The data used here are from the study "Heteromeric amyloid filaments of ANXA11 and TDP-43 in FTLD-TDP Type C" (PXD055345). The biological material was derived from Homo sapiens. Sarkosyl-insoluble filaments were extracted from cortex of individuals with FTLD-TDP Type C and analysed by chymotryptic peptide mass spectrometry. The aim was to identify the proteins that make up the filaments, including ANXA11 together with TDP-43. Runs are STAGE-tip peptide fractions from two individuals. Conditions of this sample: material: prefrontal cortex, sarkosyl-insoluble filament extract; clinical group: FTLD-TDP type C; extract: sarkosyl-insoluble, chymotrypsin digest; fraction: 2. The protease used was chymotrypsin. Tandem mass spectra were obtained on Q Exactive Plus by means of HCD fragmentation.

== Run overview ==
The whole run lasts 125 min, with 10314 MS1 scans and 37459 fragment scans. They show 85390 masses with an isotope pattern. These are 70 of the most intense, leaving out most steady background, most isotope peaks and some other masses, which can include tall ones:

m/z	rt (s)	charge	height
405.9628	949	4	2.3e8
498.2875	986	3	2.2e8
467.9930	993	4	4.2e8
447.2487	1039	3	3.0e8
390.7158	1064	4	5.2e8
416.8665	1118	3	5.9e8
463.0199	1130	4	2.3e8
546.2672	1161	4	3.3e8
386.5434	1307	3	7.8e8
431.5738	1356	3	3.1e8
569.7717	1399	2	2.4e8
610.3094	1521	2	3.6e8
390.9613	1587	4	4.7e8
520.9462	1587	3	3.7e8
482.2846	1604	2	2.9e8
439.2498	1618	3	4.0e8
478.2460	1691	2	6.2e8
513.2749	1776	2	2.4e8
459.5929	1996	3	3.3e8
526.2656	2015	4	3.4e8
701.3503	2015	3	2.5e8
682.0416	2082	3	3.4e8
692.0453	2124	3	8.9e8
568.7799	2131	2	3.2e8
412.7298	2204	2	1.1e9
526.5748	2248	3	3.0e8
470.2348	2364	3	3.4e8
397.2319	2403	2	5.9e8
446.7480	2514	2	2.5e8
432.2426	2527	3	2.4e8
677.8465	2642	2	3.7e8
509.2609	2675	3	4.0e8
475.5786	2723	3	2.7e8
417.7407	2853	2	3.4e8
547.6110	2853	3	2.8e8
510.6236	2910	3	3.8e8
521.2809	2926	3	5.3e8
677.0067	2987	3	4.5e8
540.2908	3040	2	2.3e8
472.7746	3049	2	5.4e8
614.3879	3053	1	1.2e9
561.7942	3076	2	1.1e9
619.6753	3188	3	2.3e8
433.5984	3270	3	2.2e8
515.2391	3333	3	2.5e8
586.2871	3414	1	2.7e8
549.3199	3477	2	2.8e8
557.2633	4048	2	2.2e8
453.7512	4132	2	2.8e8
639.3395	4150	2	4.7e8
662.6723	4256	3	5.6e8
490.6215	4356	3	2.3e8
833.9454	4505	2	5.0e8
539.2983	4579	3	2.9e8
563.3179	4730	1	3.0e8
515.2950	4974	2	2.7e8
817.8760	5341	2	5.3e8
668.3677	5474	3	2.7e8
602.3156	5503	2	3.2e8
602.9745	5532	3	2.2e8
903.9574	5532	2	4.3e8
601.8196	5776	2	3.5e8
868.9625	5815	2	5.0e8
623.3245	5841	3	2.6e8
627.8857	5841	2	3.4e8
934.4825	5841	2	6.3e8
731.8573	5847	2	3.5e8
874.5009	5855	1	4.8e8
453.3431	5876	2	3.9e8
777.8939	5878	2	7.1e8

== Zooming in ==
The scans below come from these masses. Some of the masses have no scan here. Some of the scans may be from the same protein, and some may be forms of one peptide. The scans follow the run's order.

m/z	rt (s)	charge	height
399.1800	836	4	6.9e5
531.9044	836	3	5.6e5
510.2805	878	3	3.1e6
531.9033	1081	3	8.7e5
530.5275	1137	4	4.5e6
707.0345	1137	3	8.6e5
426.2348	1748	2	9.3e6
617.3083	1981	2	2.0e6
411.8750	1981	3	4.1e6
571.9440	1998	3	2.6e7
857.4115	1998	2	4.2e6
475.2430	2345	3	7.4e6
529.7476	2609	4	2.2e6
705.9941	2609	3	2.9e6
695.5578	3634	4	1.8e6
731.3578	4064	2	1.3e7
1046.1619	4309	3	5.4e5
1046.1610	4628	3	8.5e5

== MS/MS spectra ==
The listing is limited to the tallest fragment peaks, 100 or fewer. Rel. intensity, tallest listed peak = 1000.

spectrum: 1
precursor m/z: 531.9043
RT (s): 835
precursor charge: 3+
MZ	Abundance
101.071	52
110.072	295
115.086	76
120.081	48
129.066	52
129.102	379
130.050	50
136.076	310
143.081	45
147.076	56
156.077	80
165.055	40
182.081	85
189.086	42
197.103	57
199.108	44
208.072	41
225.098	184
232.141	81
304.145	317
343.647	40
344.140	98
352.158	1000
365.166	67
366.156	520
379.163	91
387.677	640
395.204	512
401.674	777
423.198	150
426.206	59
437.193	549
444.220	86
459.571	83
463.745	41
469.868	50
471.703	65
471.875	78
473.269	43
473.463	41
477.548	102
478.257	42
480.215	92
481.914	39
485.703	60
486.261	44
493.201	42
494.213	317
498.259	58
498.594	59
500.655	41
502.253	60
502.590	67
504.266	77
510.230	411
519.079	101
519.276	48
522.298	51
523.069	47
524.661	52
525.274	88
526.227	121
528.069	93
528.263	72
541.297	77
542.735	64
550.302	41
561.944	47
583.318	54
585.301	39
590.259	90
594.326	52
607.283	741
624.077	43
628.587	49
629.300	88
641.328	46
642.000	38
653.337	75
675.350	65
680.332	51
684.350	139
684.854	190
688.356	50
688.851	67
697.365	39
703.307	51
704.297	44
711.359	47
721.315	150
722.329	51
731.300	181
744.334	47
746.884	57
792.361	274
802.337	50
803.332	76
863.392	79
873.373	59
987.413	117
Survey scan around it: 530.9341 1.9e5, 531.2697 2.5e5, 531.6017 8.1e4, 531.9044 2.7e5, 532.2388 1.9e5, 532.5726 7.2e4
ID: YNRC[+57.0215]HAANPN[+0.9840]GRY - 0.99
Source protein: Fibrinogen beta chain (FGB, P02675)
Fragment ions:
| m/z | ion |
|---|---|
| 182.081 | y_1 |
| 395.204 | y_3 |
| 510.230 | y_4 |
| 607.283 | y_5 |
| 304.145 | y_5(2+) |
| 721.315 | y_6 |
| 792.361 | y_7 |
| 863.392 | y_8 |
| 477.548 | y_12(3+) |
| 731.300 | b_5 |
| 366.156 | b_5(2+) |
| 802.337 | b_6 |
| 401.674 | b_6(2+) |
| 873.373 | b_7 |
| 437.193 | b_7(2+) |
| 987.413 | b_8 |
| 494.213 | b_8(2+) |
| 542.735 | b_9(2+) |
| 493.201 | y_4-NH3 |
| 590.259 | y_5-NH3 |
| 704.297 | y_6-NH3 |
| 485.703 | b_8-NH3(2+) |
| 703.307 | a_5 |
| 526.227 | precursor-NH3(3+) |
| 115.086 | internal-AA-CO |
| 143.081 | internal-AA |
| 426.206 | internal-PN[+0.9840]GR |
| 110.072 | imm. H |
| 136.076 | imm. Y |

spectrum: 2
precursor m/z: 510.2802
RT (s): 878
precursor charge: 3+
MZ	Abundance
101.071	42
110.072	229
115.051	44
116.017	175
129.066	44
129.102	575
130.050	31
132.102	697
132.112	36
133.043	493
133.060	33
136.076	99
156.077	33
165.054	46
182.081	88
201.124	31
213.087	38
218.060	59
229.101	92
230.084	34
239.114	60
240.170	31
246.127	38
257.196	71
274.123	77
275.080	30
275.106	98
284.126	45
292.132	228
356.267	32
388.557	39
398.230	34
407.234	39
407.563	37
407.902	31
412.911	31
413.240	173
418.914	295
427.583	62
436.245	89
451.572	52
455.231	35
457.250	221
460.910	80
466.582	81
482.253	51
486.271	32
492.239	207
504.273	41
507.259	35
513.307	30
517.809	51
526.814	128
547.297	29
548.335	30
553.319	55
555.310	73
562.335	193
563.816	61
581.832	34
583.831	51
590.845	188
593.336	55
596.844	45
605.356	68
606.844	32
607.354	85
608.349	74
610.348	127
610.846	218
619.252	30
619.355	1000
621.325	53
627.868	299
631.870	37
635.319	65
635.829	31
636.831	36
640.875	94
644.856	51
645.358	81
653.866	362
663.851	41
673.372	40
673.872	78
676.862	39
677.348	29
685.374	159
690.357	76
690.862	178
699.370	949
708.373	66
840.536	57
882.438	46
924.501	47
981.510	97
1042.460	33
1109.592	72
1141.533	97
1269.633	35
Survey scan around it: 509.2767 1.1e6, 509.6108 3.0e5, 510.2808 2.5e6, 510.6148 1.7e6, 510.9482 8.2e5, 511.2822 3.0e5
ID: KKVERKAPDAGGC[+57.0215]L - 0.99
Source protein: Fibrinogen beta chain (FGB, P02675)
Fragment ions:
| m/z | ion |
|---|---|
| 132.102 | y_1 |
| 292.132 | y_2 |
| 257.196 | b_2 |
| 129.102 | b_2(2+) |
| 356.267 | b_3 |
| 840.536 | b_7 |
| 526.814 | b_9(2+) |
| 562.335 | b_10(2+) |
| 590.845 | b_11(2+) |
| 619.355 | b_12(2+) |
| 699.370 | b_13(2+) |
| 274.123 | y_2-H2O |
| 240.170 | b_2-NH3 |
| 517.809 | b_9-H2O(2+) |
| 610.348 | b_12-H2O(2+) |
| 610.846 | b_12-NH3(2+) |
| 690.862 | b_13-NH3(2+) |
| 504.273 | precursor-H2O(3+) |
| 101.071 | internal-AG-CO |
| 115.051 | internal-GG |
| 129.066 | internal-AG |
| 213.087 | internal-PD |
| 218.060 | internal-GC[+57.0215] |
| 275.080 | internal-GGC[+57.0215] |
| 284.126 | internal-APD |
| 133.043 | imm. C(cam) |

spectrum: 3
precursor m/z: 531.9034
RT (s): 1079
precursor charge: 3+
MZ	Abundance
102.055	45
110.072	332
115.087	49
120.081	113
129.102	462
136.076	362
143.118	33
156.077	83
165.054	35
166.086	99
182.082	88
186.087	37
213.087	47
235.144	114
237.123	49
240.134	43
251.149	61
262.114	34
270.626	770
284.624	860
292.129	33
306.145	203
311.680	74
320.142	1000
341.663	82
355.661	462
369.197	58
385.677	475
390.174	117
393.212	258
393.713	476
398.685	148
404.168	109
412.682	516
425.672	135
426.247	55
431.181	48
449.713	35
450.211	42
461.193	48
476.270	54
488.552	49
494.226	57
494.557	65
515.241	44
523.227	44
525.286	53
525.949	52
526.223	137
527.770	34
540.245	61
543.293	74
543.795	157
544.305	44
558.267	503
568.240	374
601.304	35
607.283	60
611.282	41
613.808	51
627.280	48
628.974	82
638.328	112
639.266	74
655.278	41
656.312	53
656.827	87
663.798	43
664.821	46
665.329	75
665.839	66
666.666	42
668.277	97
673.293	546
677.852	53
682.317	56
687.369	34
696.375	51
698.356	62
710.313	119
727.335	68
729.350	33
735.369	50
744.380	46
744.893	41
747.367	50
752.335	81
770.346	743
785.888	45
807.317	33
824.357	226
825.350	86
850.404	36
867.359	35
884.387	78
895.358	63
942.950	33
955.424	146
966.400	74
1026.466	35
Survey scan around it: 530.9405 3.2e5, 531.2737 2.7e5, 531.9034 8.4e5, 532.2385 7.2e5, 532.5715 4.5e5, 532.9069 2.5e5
ID: NRC[+57.0215]HAANPN[+0.9840]GRYY - 0.99
Source protein: Fibrinogen beta chain (FGB, P02675)
Fragment ions:
| m/z | ion |
|---|---|
| 182.082 | y_1 |
| 558.267 | y_4 |
| 673.293 | y_5 |
| 770.346 | y_6 |
| 385.677 | y_6(2+) |
| 884.387 | y_7 |
| 955.424 | y_8 |
| 1026.466 | y_9 |
| 431.181 | b_3 |
| 568.240 | b_4 |
| 284.624 | b_4(2+) |
| 320.142 | b_5(2+) |
| 710.313 | b_6 |
| 355.661 | b_6(2+) |
| 824.357 | b_7 |
| 412.682 | b_7(2+) |
| 867.359 | y_7-NH3 |
| 404.168 | b_7-NH3(2+) |
| 540.245 | a_4 |
| 682.317 | a_6 |
| 526.223 | precursor-NH3(3+) |
| 186.087 | internal-AN |
| 213.087 | internal-PN[+0.9840] |
| 110.072 | imm. H |
| 136.076 | imm. Y |

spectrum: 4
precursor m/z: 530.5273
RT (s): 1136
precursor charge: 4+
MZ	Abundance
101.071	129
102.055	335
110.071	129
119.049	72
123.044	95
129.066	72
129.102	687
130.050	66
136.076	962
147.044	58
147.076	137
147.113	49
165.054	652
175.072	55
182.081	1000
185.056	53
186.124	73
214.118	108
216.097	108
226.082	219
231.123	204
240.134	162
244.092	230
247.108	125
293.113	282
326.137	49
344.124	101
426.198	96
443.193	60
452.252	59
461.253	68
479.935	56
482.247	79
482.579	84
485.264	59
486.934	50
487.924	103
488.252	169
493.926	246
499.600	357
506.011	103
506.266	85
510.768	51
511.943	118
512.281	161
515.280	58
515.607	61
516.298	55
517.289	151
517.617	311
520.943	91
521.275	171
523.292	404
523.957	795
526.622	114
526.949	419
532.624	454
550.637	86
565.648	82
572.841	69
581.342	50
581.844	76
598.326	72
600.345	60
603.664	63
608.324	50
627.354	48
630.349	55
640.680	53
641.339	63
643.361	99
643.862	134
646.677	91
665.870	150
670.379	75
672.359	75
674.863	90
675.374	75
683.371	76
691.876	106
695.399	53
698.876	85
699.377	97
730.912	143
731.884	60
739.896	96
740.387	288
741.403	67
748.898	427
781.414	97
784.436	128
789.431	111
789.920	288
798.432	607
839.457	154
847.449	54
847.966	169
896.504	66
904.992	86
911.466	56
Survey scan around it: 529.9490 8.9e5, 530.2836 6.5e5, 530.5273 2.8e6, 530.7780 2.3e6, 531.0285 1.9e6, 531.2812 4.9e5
ID: QKRQKQVKDNENVVNEY - 0.90
Source protein: Fibrinogen beta chain (FGB, P02675)
Fragment ions:
| m/z | ion |
|---|---|
| 182.081 | y_1 |
| 627.354 | b_10(2+) |
| 691.876 | b_11(2+) |
| 748.898 | b_12(2+) |
| 499.600 | b_12(3+) |
| 798.432 | b_13(2+) |
| 532.624 | b_13(3+) |
| 847.966 | b_14(2+) |
| 565.648 | b_14(3+) |
| 904.992 | b_15(2+) |
| 603.664 | b_15(3+) |
| 646.677 | b_16(3+) |
| 293.113 | y_2-H2O |
| 240.134 | b_2-NH3 |
| 683.371 | b_11-NH3(2+) |
| 739.896 | b_12-H2O(2+) |
| 740.387 | b_12-NH3(2+) |
| 789.431 | b_13-H2O(2+) |
| 789.920 | b_13-NH3(2+) |
| 839.457 | b_14-NH3(2+) |
| 101.071 | a_1 |
| 102.055 | imm. E |
| 136.076 | imm. Y |

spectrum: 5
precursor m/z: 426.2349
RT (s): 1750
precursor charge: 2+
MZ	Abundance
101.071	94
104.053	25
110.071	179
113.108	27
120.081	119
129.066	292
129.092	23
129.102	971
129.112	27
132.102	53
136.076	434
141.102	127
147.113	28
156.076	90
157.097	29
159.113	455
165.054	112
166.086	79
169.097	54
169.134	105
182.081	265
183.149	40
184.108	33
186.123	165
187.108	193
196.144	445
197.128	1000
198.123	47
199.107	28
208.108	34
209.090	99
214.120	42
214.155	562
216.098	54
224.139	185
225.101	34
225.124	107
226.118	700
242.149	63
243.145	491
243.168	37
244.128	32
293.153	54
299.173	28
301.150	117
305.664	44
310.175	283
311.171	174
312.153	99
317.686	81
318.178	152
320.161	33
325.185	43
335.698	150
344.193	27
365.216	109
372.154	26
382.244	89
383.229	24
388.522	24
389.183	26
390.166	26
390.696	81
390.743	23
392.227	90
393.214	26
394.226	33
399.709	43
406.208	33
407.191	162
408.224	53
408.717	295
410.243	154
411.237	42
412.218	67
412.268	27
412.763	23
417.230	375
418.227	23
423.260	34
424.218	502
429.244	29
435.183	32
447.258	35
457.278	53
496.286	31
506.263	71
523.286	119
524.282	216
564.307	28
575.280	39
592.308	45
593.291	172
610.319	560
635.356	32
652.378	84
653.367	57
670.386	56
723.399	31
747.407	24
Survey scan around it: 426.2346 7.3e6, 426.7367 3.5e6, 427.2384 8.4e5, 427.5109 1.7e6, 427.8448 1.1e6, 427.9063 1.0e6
ID: QISVNKY - 0.99
Source protein: Fibrinogen beta chain (FGB, P02675)
Fragment ions:
| m/z | ion |
|---|---|
| 182.081 | y_1 |
| 310.175 | y_2 |
| 424.218 | y_3 |
| 523.286 | y_4 |
| 610.319 | y_5 |
| 305.664 | y_5(2+) |
| 723.399 | y_6 |
| 242.149 | b_2 |
| 670.386 | b_6 |
| 335.698 | b_6(2+) |
| 293.153 | y_2-NH3 |
| 406.208 | y_3-H2O |
| 407.191 | y_3-NH3 |
| 506.263 | y_4-NH3 |
| 592.308 | y_5-H2O |
| 593.291 | y_5-NH3 |
| 224.139 | b_2-H2O |
| 225.124 | b_2-NH3 |
| 311.171 | b_3-H2O |
| 312.153 | b_3-NH3 |
| 410.243 | b_4-H2O |
| 524.282 | b_5-H2O |
| 652.378 | b_6-H2O |
| 653.367 | b_6-NH3 |
| 101.071 | a_1 |
| 214.155 | a_2 |
| 417.230 | precursor-H2O(2+) |
| 301.150 | internal-SVN |
| 429.244 | internal-SVNK |
| 136.076 | imm. Y |

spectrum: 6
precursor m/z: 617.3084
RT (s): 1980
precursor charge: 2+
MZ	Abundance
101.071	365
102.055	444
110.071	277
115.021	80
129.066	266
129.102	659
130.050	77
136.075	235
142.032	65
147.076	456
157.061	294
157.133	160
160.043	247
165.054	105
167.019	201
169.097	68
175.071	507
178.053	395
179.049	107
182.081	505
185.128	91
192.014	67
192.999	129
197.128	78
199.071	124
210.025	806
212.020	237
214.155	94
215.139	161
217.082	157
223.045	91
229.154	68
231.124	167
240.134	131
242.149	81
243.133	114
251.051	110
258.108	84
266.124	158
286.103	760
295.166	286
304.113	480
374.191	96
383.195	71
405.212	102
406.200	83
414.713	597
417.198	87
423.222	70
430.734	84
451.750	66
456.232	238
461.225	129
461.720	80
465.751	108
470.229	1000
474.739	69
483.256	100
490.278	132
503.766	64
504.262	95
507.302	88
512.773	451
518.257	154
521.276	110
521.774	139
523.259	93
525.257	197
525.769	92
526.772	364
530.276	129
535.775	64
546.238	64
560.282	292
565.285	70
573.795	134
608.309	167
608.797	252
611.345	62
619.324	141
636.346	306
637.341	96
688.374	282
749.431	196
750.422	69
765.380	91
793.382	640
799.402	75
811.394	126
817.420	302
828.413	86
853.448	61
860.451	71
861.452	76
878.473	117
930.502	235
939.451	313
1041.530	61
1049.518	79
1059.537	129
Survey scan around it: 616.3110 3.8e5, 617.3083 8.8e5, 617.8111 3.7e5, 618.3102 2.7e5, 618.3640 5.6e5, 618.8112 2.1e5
ID: SSELEKHQLY - 0.99
Source protein: Fibrinogen beta chain (FGB, P02675)
Fragment ions:
| m/z | ion |
|---|---|
| 182.081 | y_1 |
| 295.166 | y_2 |
| 423.222 | y_3 |
| 560.282 | y_4 |
| 688.374 | y_5 |
| 817.420 | y_6 |
| 930.502 | y_7 |
| 465.751 | y_7(2+) |
| 1059.537 | y_8 |
| 530.276 | y_8(2+) |
| 573.795 | y_9(2+) |
| 175.071 | b_2 |
| 304.113 | b_3 |
| 417.198 | b_4 |
| 546.238 | b_5 |
| 811.394 | b_7 |
| 406.200 | b_7(2+) |
| 939.451 | b_8 |
| 470.229 | b_8(2+) |
| 526.772 | b_9(2+) |
| 405.212 | y_3-H2O |
| 799.402 | y_6-H2O |
| 1041.530 | y_8-H2O |
| 521.276 | y_8-H2O(2+) |
| 157.061 | b_2-H2O |
| 286.103 | b_3-H2O |
| 793.382 | b_7-H2O |
| 461.225 | b_8-H2O(2+) |
| 461.720 | b_8-NH3(2+) |
| 518.257 | b_9-NH3(2+) |
| 147.076 | a_2 |
| 608.309 | precursor-H2O(2+) |
| 608.797 | precursor-NH3(2+) |
| 199.071 | internal-SE-H2O |
| 214.155 | internal-QL-CO |
| 215.139 | internal-EL-CO |
| 217.082 | internal-SE |
| 242.149 | internal-QL |
| 243.133 | internal-EL |
| 266.124 | internal-HQ |
| 507.302 | internal-KHQL |
| 523.259 | internal-EKHQ |
| 101.071 | imm. Q |
| 102.055 | imm. E |
| 110.071 | imm. H |
| 136.075 | imm. Y |
| 521.774 | y_8-H2O(2+) M+1 |

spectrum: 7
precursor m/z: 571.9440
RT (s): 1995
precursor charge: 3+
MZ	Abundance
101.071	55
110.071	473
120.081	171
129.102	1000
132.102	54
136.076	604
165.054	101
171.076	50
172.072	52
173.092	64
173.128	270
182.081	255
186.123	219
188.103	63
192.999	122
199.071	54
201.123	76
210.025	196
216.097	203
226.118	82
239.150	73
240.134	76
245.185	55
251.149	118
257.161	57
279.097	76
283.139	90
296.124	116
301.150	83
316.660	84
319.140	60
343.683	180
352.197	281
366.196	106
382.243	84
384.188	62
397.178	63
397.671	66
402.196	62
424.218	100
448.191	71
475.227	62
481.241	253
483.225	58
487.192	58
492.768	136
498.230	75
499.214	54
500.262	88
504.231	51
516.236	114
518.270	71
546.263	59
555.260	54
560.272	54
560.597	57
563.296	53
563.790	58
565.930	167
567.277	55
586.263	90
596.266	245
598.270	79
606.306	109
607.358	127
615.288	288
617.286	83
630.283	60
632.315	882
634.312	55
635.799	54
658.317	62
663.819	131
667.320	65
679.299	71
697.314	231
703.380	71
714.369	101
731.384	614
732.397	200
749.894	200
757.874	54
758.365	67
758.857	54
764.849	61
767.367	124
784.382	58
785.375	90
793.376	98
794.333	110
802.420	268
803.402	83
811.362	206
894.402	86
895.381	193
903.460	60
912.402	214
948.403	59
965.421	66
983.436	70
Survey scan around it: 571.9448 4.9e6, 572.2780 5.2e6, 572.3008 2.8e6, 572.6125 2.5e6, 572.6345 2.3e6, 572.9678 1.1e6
ID: KQGFGNVATNTDGKNY - 0.99
Source protein: Fibrinogen beta chain (FGB, P02675)
Fragment ions:
| m/z | ion |
|---|---|
| 182.081 | y_1 |
| 296.124 | y_2 |
| 424.218 | y_3 |
| 481.241 | y_4 |
| 596.266 | y_5 |
| 697.314 | y_6 |
| 811.362 | y_7 |
| 912.402 | y_8 |
| 983.436 | y_9 |
| 793.376 | y_15(2+) |
| 257.161 | b_2 |
| 518.270 | b_5 |
| 632.315 | b_6 |
| 316.660 | b_6(2+) |
| 731.384 | b_7 |
| 366.196 | b_7(2+) |
| 802.420 | b_8 |
| 903.460 | b_9 |
| 279.097 | y_2-NH3 |
| 679.299 | y_6-H2O |
| 794.333 | y_7-NH3 |
| 397.178 | y_7-H2O(2+) |
| 397.671 | y_7-NH3(2+) |
| 894.402 | y_8-H2O |
| 895.381 | y_8-NH3 |
| 448.191 | y_8-NH3(2+) |
| 965.421 | y_9-H2O |
| 483.225 | y_9-H2O(2+) |
| 239.150 | b_2-H2O |
| 240.134 | b_2-NH3 |
| 120.081 | b_2-H2O(2+) |
| 500.262 | b_5-H2O |
| 615.288 | b_6-NH3 |
| 757.874 | b_15-H2O(2+) |
| 758.365 | b_15-NH3(2+) |
| 172.072 | internal-GN |
| 173.092 | internal-AT |
| 186.123 | internal-GK |
| 188.103 | internal-TN-CO |
| 216.097 | internal-TN |
| 301.150 | internal-DGK |
| 319.140 | internal-FGN |
| 402.196 | internal-TDGK |
| 101.071 | imm. Q |
| 136.076 | imm. Y |

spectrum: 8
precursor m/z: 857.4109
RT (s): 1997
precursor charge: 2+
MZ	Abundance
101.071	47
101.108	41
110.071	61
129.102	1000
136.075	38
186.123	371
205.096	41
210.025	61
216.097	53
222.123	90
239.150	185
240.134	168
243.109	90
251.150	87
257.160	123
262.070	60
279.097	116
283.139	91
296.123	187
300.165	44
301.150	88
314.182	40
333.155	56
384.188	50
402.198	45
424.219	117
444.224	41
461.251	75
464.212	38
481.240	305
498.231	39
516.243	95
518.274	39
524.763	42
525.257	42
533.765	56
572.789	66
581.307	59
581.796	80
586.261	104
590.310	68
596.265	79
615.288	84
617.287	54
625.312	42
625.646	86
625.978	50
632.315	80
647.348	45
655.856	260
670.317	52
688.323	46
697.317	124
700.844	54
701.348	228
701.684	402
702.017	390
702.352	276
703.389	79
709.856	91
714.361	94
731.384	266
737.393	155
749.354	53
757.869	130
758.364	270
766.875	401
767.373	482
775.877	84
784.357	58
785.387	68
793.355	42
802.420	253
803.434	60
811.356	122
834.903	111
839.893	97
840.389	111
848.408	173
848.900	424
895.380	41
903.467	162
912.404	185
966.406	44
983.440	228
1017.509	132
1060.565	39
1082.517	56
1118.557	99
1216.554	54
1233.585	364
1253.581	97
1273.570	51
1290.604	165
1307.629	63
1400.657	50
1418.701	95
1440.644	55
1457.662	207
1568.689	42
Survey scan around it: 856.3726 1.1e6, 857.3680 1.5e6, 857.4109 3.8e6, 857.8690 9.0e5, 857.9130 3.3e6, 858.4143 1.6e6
Same neutral mass as scan 7, at another charge and at about the same time. Shared peaks include scan 7's y_2, y_3, y_4, y_5, y_6, y_7, y_8 and y_9.
ID: KQGFGNVATNTDGKNY - 0.99
Source protein: Fibrinogen beta chain (FGB, P02675)
Fragment ions:
| m/z | ion |
|---|---|
| 296.123 | y_2 |
| 424.219 | y_3 |
| 481.240 | y_4 |
| 596.265 | y_5 |
| 697.317 | y_6 |
| 811.356 | y_7 |
| 912.404 | y_8 |
| 983.440 | y_9 |
| 1082.517 | y_10 |
| 1253.581 | y_12 |
| 1457.662 | y_14 |
| 257.160 | b_2 |
| 314.182 | b_3 |
| 461.251 | b_4 |
| 518.274 | b_5 |
| 632.315 | b_6 |
| 731.384 | b_7 |
| 802.420 | b_8 |
| 903.467 | b_9 |
| 1017.509 | b_10 |
| 1118.557 | b_11 |
| 1233.585 | b_12 |
| 1290.604 | b_13 |
| 1418.701 | b_14 |
| 709.856 | b_14(2+) |
| 766.875 | b_15(2+) |
| 279.097 | y_2-NH3 |
| 464.212 | y_4-NH3 |
| 895.380 | y_8-NH3 |
| 966.406 | y_9-NH3 |
| 1440.644 | y_14-NH3 |
| 1568.689 | y_15-NH3 |
| 784.357 | y_15-H2O(2+) |
| 239.150 | b_2-H2O |
| 240.134 | b_2-NH3 |
| 444.224 | b_4-NH3 |
| 615.288 | b_6-NH3 |
| 714.361 | b_7-NH3 |
| 785.387 | b_8-NH3 |
| 1216.554 | b_12-NH3 |
| 1273.570 | b_13-NH3 |
| 700.844 | b_14-H2O(2+) |
| 757.869 | b_15-H2O(2+) |
| 758.364 | b_15-NH3(2+) |
| 101.108 | a_1 |
| 703.389 | a_7 |
| 848.408 | precursor-H2O(2+) |
| 848.900 | precursor-NH3(2+) |
| 186.123 | internal-GK |
| 205.096 | internal-GF |
| 216.097 | internal-TN |
| 300.165 | internal-GKN |
| 301.150 | internal-DGK |
| 333.155 | internal-QGF |
| 402.198 | internal-TDGK |
| 101.071 | imm. Q |
| 136.075 | imm. Y |
| 767.373 | b_15(2+) M+1 |

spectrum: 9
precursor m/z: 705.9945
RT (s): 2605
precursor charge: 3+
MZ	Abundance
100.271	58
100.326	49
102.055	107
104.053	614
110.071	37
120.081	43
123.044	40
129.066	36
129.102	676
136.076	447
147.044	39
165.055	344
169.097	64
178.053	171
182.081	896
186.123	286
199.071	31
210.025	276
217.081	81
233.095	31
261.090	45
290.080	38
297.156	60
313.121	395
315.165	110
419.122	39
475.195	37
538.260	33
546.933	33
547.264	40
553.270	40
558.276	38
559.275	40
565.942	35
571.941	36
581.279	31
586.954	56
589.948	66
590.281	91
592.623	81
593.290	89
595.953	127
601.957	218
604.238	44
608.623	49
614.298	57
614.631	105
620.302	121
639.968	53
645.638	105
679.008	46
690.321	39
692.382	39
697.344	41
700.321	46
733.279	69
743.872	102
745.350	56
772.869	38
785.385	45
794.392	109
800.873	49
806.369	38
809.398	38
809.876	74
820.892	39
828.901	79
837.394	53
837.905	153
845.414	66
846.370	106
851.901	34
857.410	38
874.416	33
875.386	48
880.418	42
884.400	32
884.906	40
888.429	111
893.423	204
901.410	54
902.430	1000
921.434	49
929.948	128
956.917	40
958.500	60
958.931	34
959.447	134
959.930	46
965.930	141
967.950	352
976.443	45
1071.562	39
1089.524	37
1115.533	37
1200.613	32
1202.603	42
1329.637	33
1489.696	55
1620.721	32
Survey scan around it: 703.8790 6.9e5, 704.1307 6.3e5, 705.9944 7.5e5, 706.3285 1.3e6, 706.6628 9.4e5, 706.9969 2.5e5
ID: GKEC[+57.0215]EEIIRKGGETSEMY - 0.99
Source protein: Fibrinogen beta chain (FGB, P02675)
Fragment ions:
| m/z | ion |
|---|---|
| 182.081 | y_1 |
| 313.121 | y_2 |
| 901.410 | y_15(2+) |
| 965.930 | y_16(2+) |
| 186.123 | b_2 |
| 315.165 | b_3 |
| 475.195 | b_4 |
| 604.238 | b_5 |
| 733.279 | b_6 |
| 846.370 | b_7 |
| 959.447 | b_8 |
| 558.276 | b_9(2+) |
| 743.872 | b_13(2+) |
| 794.392 | b_14(2+) |
| 837.905 | b_15(2+) |
| 902.430 | b_16(2+) |
| 967.950 | b_17(2+) |
| 956.917 | y_16-H2O(2+) |
| 169.097 | b_2-NH3 |
| 297.156 | b_3-H2O |
| 785.385 | b_14-H2O(2+) |
| 828.901 | b_15-H2O(2+) |
| 893.423 | b_16-H2O(2+) |
| 700.321 | precursor-NH3(3+) |
| 199.071 | internal-SE-H2O |
| 217.081 | internal-SE |
| 233.095 | internal-EM-CO |
| 261.090 | internal-EM |
| 290.080 | internal-EC[+57.0215] |
| 419.122 | internal-EC[+57.0215]E |
| 102.055 | imm. E |
| 104.053 | imm. M |
| 136.076 | imm. Y |

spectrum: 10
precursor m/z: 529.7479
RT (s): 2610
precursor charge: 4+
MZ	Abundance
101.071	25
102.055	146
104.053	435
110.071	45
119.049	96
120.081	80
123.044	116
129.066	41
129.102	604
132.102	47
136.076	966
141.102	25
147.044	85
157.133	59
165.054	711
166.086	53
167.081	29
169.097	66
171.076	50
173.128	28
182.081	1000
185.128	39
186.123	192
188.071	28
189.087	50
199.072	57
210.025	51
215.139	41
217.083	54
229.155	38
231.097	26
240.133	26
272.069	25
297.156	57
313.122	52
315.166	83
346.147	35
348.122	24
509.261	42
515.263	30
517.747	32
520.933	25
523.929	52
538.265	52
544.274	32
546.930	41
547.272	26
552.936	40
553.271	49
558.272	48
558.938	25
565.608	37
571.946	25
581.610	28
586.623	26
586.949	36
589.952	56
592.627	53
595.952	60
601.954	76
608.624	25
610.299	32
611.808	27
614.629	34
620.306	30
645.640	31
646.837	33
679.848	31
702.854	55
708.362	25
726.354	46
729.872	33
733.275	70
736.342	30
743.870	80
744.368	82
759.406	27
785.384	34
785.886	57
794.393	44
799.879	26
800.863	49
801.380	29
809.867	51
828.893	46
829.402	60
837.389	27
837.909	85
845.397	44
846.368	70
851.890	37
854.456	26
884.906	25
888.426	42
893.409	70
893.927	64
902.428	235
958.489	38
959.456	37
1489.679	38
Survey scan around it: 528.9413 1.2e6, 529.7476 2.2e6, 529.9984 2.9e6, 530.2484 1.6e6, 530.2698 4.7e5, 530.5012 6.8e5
The same neutral mass as scan 9, in a different charge state and at about the same time. Recurring here: that scan's b_8, b_9(2+), b_13(2+), b_14(2+), b_15(2+), b_16(2+), y_1 and y_2.
ID: GKEC[+57.0215]EEIIRKGGETSEMY - 0.99
Source protein: Fibrinogen beta chain (FGB, P02675)
Fragment ions:
| m/z | ion |
|---|---|
| 182.081 | y_1 |
| 313.122 | y_2 |
| 186.123 | b_2 |
| 315.166 | b_3 |
| 733.275 | b_6 |
| 846.368 | b_7 |
| 959.456 | b_8 |
| 558.272 | b_9(2+) |
| 743.870 | b_13(2+) |
| 794.393 | b_14(2+) |
| 837.909 | b_15(2+) |
| 558.938 | b_15(3+) |
| 902.428 | b_16(2+) |
| 601.954 | b_16(3+) |
| 645.640 | b_17(3+) |
| 169.097 | b_2-NH3 |
| 297.156 | b_3-H2O |
| 785.384 | b_14-H2O(2+) |
| 785.886 | b_14-NH3(2+) |
| 828.893 | b_15-H2O(2+) |
| 829.402 | b_15-NH3(2+) |
| 893.927 | b_16-NH3(2+) |
| 171.076 | internal-TS-H2O |
| 189.087 | internal-TS |
| 199.072 | internal-SE-H2O |
| 217.083 | internal-SE |
| 231.097 | internal-ET |
| 348.122 | internal-SEM |
| 102.055 | imm. E |
| 104.053 | imm. M |
| 136.076 | imm. Y |
| 744.368 | b_13(2+) M+1 |

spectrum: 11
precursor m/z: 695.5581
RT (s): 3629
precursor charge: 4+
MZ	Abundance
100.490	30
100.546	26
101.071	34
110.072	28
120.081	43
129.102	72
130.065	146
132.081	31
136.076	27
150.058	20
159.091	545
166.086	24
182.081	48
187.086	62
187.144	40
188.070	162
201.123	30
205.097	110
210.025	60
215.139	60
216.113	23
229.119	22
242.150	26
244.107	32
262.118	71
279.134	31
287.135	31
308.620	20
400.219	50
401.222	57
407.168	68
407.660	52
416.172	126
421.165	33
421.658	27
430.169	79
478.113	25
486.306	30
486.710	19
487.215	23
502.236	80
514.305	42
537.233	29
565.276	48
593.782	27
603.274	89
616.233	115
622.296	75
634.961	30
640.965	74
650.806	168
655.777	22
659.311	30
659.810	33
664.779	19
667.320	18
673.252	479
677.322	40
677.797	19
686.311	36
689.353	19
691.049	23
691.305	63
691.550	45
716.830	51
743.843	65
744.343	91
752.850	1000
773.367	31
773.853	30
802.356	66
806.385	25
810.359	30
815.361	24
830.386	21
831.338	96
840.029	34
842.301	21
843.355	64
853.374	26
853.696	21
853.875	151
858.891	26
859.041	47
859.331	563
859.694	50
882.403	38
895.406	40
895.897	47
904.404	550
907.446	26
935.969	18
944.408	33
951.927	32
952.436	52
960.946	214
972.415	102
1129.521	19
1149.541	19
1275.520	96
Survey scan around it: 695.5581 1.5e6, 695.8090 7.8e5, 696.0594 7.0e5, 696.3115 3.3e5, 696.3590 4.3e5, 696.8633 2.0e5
ID: DRDNDGWLTSDPRKQC[+57.0215]SKEDGGGW - 0.90
Source protein: Fibrinogen beta chain (FGB, P02675)
Fragment ions:
| m/z | ion |
|---|---|
| 205.097 | y_1 |
| 262.118 | y_2 |
| 752.850 | y_13(2+) |
| 502.236 | y_13(3+) |
| 810.359 | y_14(2+) |
| 853.875 | y_15(2+) |
| 904.404 | y_16(2+) |
| 603.274 | y_16(3+) |
| 960.946 | y_17(2+) |
| 640.965 | y_17(3+) |
| 616.233 | b_5 |
| 308.620 | b_5(2+) |
| 673.252 | b_6 |
| 859.331 | b_7 |
| 430.169 | b_7(2+) |
| 972.415 | b_8 |
| 486.710 | b_8(2+) |
| 537.233 | b_9(2+) |
| 1275.520 | b_11 |
| 840.029 | b_22(3+) |
| 859.041 | b_23(3+) |
| 187.086 | y_1-H2O |
| 244.107 | y_2-H2O |
| 743.843 | y_13-H2O(2+) |
| 744.343 | y_13-NH3(2+) |
| 895.406 | y_16-H2O(2+) |
| 895.897 | y_16-NH3(2+) |
| 952.436 | y_17-NH3(2+) |
| 842.301 | b_7-NH3 |
| 421.165 | b_7-H2O(2+) |
| 421.658 | b_7-NH3(2+) |
| 831.338 | a_7 |
| 691.049 | precursor-H2O(4+) |
| 691.305 | precursor-NH3(4+) |
| 187.144 | internal-LT-CO |
| 215.139 | internal-LT |
| 101.071 | imm. Q |
| 159.091 | imm. W |
| 487.215 | b_8(2+) M+1 |
| 691.550 | precursor-NH3(4+) M+1 |

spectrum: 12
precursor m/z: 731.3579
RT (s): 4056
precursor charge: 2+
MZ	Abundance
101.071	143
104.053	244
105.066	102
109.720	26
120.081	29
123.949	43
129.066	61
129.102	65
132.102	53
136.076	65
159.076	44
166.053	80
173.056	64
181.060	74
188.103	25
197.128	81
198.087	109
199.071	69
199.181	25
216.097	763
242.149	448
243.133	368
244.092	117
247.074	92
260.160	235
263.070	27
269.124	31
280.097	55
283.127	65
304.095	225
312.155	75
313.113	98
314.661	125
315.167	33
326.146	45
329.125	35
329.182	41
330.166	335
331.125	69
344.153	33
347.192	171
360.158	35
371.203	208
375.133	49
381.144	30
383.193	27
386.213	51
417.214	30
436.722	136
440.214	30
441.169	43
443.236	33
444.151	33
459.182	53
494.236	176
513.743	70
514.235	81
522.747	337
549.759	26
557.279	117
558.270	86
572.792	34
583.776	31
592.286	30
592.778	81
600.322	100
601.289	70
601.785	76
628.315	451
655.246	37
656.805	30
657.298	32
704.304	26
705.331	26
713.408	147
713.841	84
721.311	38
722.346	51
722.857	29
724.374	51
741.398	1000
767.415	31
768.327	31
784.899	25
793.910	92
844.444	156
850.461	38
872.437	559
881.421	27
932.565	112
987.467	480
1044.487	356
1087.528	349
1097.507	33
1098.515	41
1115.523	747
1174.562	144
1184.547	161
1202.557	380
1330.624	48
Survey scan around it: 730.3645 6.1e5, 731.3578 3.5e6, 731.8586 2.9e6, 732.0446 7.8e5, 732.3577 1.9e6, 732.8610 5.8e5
ID: RGTAGNALMDGASQL - 0.99
Source protein: Fibrinogen beta chain (FGB, P02675)
Fragment ions:
| m/z | ion |
|---|---|
| 132.102 | y_1 |
| 260.160 | y_2 |
| 347.192 | y_3 |
| 721.311 | y_7 |
| 386.213 | b_4 |
| 443.236 | b_5 |
| 557.279 | b_6 |
| 628.315 | b_7 |
| 314.661 | b_7(2+) |
| 741.398 | b_8 |
| 371.203 | b_8(2+) |
| 872.437 | b_9 |
| 436.722 | b_9(2+) |
| 987.467 | b_10 |
| 494.236 | b_10(2+) |
| 1044.487 | b_11 |
| 522.747 | b_11(2+) |
| 1115.523 | b_12 |
| 558.270 | b_12(2+) |
| 1202.557 | b_13 |
| 601.785 | b_13(2+) |
| 1330.624 | b_14 |
| 242.149 | y_2-H2O |
| 243.133 | y_2-NH3 |
| 329.182 | y_3-H2O |
| 330.166 | y_3-NH3 |
| 724.374 | b_8-NH3 |
| 513.743 | b_11-H2O(2+) |
| 514.235 | b_11-NH3(2+) |
| 1097.507 | b_12-H2O |
| 1184.547 | b_13-H2O |
| 592.778 | b_13-H2O(2+) |
| 656.805 | b_14-H2O(2+) |
| 657.298 | b_14-NH3(2+) |
| 600.322 | a_7 |
| 713.408 | a_8 |
| 844.444 | a_9 |
| 1087.528 | a_12 |
| 1174.562 | a_13 |
| 722.346 | precursor-H2O(2+) |
| 129.066 | internal-AG |
| 159.076 | internal-GT |
| 173.056 | internal-DG |
| 188.103 | internal-SQ-CO |
| 198.087 | internal-SQ-H2O |
| 216.097 | internal-SQ |
| 244.092 | internal-DGA |
| 247.074 | internal-MD |
| 304.095 | internal-MDG |
| 331.125 | internal-DGAS |
| 344.153 | internal-TAGN |
| 360.158 | internal-LMD |
| 375.133 | internal-MDGA |
| 101.071 | imm. Q |
| 104.053 | imm. M |
| 1098.515 | b_12-H2O M+1 |

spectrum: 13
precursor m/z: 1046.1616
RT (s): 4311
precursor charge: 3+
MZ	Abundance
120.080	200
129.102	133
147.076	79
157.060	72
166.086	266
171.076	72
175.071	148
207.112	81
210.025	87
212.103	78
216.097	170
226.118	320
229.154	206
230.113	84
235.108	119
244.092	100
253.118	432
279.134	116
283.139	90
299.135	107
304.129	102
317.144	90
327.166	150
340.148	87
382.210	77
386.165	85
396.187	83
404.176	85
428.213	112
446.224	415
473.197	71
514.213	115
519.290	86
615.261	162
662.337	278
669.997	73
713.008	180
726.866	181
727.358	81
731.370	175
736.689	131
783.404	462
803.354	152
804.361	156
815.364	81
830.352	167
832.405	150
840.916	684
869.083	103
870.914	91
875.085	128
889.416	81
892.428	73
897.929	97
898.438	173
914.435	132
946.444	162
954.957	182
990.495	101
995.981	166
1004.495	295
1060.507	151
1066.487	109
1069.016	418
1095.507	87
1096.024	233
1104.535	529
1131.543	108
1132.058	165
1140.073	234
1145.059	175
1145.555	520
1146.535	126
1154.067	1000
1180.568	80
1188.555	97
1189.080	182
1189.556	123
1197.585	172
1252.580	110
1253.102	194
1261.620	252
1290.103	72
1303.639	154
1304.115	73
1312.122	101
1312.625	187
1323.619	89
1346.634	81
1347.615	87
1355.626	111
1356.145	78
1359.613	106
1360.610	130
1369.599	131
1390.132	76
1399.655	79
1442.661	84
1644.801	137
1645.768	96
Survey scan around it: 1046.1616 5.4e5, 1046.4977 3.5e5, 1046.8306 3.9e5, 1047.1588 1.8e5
ID: QQERPIRNSVDELN[+0.9840]NNVEAVSQTSSSSF - 0.95
Source protein: Fibrinogen beta chain (FGB, P02675)
Fragment ions:
| m/z | ion |
|---|---|
| 166.086 | y_1 |
| 253.118 | y_2 |
| 340.148 | y_3 |
| 514.213 | y_5 |
| 615.261 | y_6 |
| 830.352 | y_8 |
| 386.165 | b_3 |
| 662.337 | b_11(2+) |
| 726.866 | b_12(2+) |
| 783.404 | b_13(2+) |
| 840.916 | b_14(2+) |
| 954.957 | b_16(2+) |
| 1004.495 | b_17(2+) |
| 1069.016 | b_18(2+) |
| 1104.535 | b_19(2+) |
| 1154.067 | b_20(2+) |
| 1197.585 | b_21(2+) |
| 1261.620 | b_22(2+) |
| 235.108 | y_2-H2O |
| 832.405 | b_14-NH3(2+) |
| 946.444 | b_16-NH3(2+) |
| 995.981 | b_17-NH3(2+) |
| 1060.507 | b_18-NH3(2+) |
| 1096.024 | b_19-NH3(2+) |
| 1145.059 | b_20-H2O(2+) |
| 1145.555 | b_20-NH3(2+) |
| 1189.080 | b_21-NH3(2+) |
| 1253.102 | b_22-NH3(2+) |
| 147.076 | internal-SS-CO |
| 157.060 | internal-SS-H2O |
| 175.071 | internal-SS |
| 212.103 | internal-QT-H2O |
| 216.097 | internal-SQ |
| 230.113 | internal-QT |
| 299.135 | internal-SQT-H2O |
| 317.144 | internal-SQT |
| 404.176 | internal-SQTS |
| 120.080 | imm. F |

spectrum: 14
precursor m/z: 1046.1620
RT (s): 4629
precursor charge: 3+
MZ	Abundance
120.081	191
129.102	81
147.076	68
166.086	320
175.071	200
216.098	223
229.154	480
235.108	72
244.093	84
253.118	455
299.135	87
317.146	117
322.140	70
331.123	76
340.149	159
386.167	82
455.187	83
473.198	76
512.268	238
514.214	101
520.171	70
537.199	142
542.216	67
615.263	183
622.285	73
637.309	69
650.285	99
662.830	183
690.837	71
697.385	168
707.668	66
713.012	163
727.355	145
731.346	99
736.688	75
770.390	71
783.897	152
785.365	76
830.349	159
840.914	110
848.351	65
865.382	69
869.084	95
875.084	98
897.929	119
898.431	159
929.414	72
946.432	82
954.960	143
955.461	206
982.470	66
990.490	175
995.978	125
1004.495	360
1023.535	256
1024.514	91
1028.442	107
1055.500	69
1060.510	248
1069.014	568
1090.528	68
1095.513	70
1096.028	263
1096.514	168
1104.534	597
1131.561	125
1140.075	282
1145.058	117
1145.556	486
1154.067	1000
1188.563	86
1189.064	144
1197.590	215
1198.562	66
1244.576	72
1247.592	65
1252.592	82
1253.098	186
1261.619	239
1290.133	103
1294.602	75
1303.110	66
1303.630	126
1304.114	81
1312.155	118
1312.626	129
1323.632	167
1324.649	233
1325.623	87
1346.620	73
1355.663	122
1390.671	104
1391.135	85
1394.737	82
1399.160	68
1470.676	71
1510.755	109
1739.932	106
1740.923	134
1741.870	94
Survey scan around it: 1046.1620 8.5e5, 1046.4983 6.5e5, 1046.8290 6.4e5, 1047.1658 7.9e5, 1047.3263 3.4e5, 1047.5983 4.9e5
The same precursor as scan 13, but 5 min later. A modification may sit on another residue here, which would move the fragments between the two sites. The peaks in common include scan 13's b_21(2+), b_22(2+), y_1, y_2, y_3, y_5, y_6 and y_8.
ID: QQERPIRN[+0.9840]SVDELNNNVEAVSQTSSSSF - 0.85 or Q[+0.9840]QERPIRNSVDELNNNVEAVSQTSSSSF - 0.05
Source protein: Fibrinogen beta chain (FGB, P02675)
Fragment ions (top candidate):
| m/z | ion |
|---|---|
| 166.086 | y_1 |
| 253.118 | y_2 |
| 340.149 | y_3 |
| 514.214 | y_5 |
| 615.263 | y_6 |
| 830.349 | y_8 |
| 929.414 | y_9 |
| 386.167 | b_3 |
| 1023.535 | b_8 |
| 512.268 | b_8(2+) |
| 1324.649 | b_11 |
| 662.830 | b_11(2+) |
| 727.355 | b_12(2+) |
| 783.897 | b_13(2+) |
| 840.914 | b_14(2+) |
| 897.929 | b_15(2+) |
| 954.960 | b_16(2+) |
| 1004.495 | b_17(2+) |
| 1069.014 | b_18(2+) |
| 1104.534 | b_19(2+) |
| 1154.067 | b_20(2+) |
| 1197.590 | b_21(2+) |
| 1261.619 | b_22(2+) |
| 1312.155 | b_23(2+) |
| 1355.663 | b_24(2+) |
| 1399.160 | b_25(2+) |
| 235.108 | y_2-H2O |
| 322.140 | y_3-H2O |
| 622.285 | b_5-NH3 |
| 946.432 | b_16-NH3(2+) |
| 995.978 | b_17-NH3(2+) |
| 1060.510 | b_18-NH3(2+) |
| 1095.513 | b_19-H2O(2+) |
| 1096.028 | b_19-NH3(2+) |
| 1145.058 | b_20-H2O(2+) |
| 1145.556 | b_20-NH3(2+) |
| 1188.563 | b_21-H2O(2+) |
| 1189.064 | b_21-NH3(2+) |
| 1252.592 | b_22-H2O(2+) |
| 1253.098 | b_22-NH3(2+) |
| 1303.110 | b_23-H2O(2+) |
| 1303.630 | b_23-NH3(2+) |
| 1390.671 | b_25-NH3(2+) |
| 147.076 | internal-SS-CO |
| 175.071 | internal-SS |
| 216.098 | internal-SQ |
| 299.135 | internal-SQT-H2O |
| 317.146 | internal-SQT |
| 120.081 | imm. F |
| 898.431 | b_15(2+) M+1 |
| 955.461 | b_16(2+) M+1 |

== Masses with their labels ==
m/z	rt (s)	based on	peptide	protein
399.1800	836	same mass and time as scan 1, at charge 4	YNRC[+57.0215]HAANPN[+0.9840]GRY	FGB
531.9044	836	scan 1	YNRC[+57.0215]HAANPN[+0.9840]GRY	FGB
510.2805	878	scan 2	KKVERKAPDAGGC[+57.0215]L	FGB
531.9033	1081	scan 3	NRC[+57.0215]HAANPN[+0.9840]GRYY	FGB
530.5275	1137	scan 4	QKRQKQVKDNENVVNEY	FGB
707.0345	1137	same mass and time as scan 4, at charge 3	QKRQKQVKDNENVVNEY	FGB
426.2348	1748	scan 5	QISVNKY	FGB
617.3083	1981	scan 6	SSELEKHQLY	FGB
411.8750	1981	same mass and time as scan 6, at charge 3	SSELEKHQLY	FGB
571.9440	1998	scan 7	KQGFGNVATNTDGKNY	FGB
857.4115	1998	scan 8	KQGFGNVATNTDGKNY	FGB
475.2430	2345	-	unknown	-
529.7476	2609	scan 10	GKEC[+57.0215]EEIIRKGGETSEMY	FGB
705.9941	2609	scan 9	GKEC[+57.0215]EEIIRKGGETSEMY	FGB
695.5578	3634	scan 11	DRDNDGWLTSDPRKQC[+57.0215]SKEDGGGW	FGB
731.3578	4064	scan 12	RGTAGNALMDGASQL	FGB
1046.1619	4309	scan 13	QQERPIRNSVDELN[+0.9840]NNVEAVSQTSSSSF	FGB
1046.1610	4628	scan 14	QQERPIRN[+0.9840]SVDELNNNVEAVSQTSSSSF (site uncertain)	FGB

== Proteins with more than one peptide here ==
- Scans 1, 2, 3, 4, 5, 6, 7, 8, 9, 10, 11, 12, 13 and 14: 11 peptides of Fibrinogen beta chain (FGB, P02675). These scans cover residues 83-96, 118-145, 156-182, 238-255, 300-315, 369-390, 409-432 and 434-447 of its 491 residues.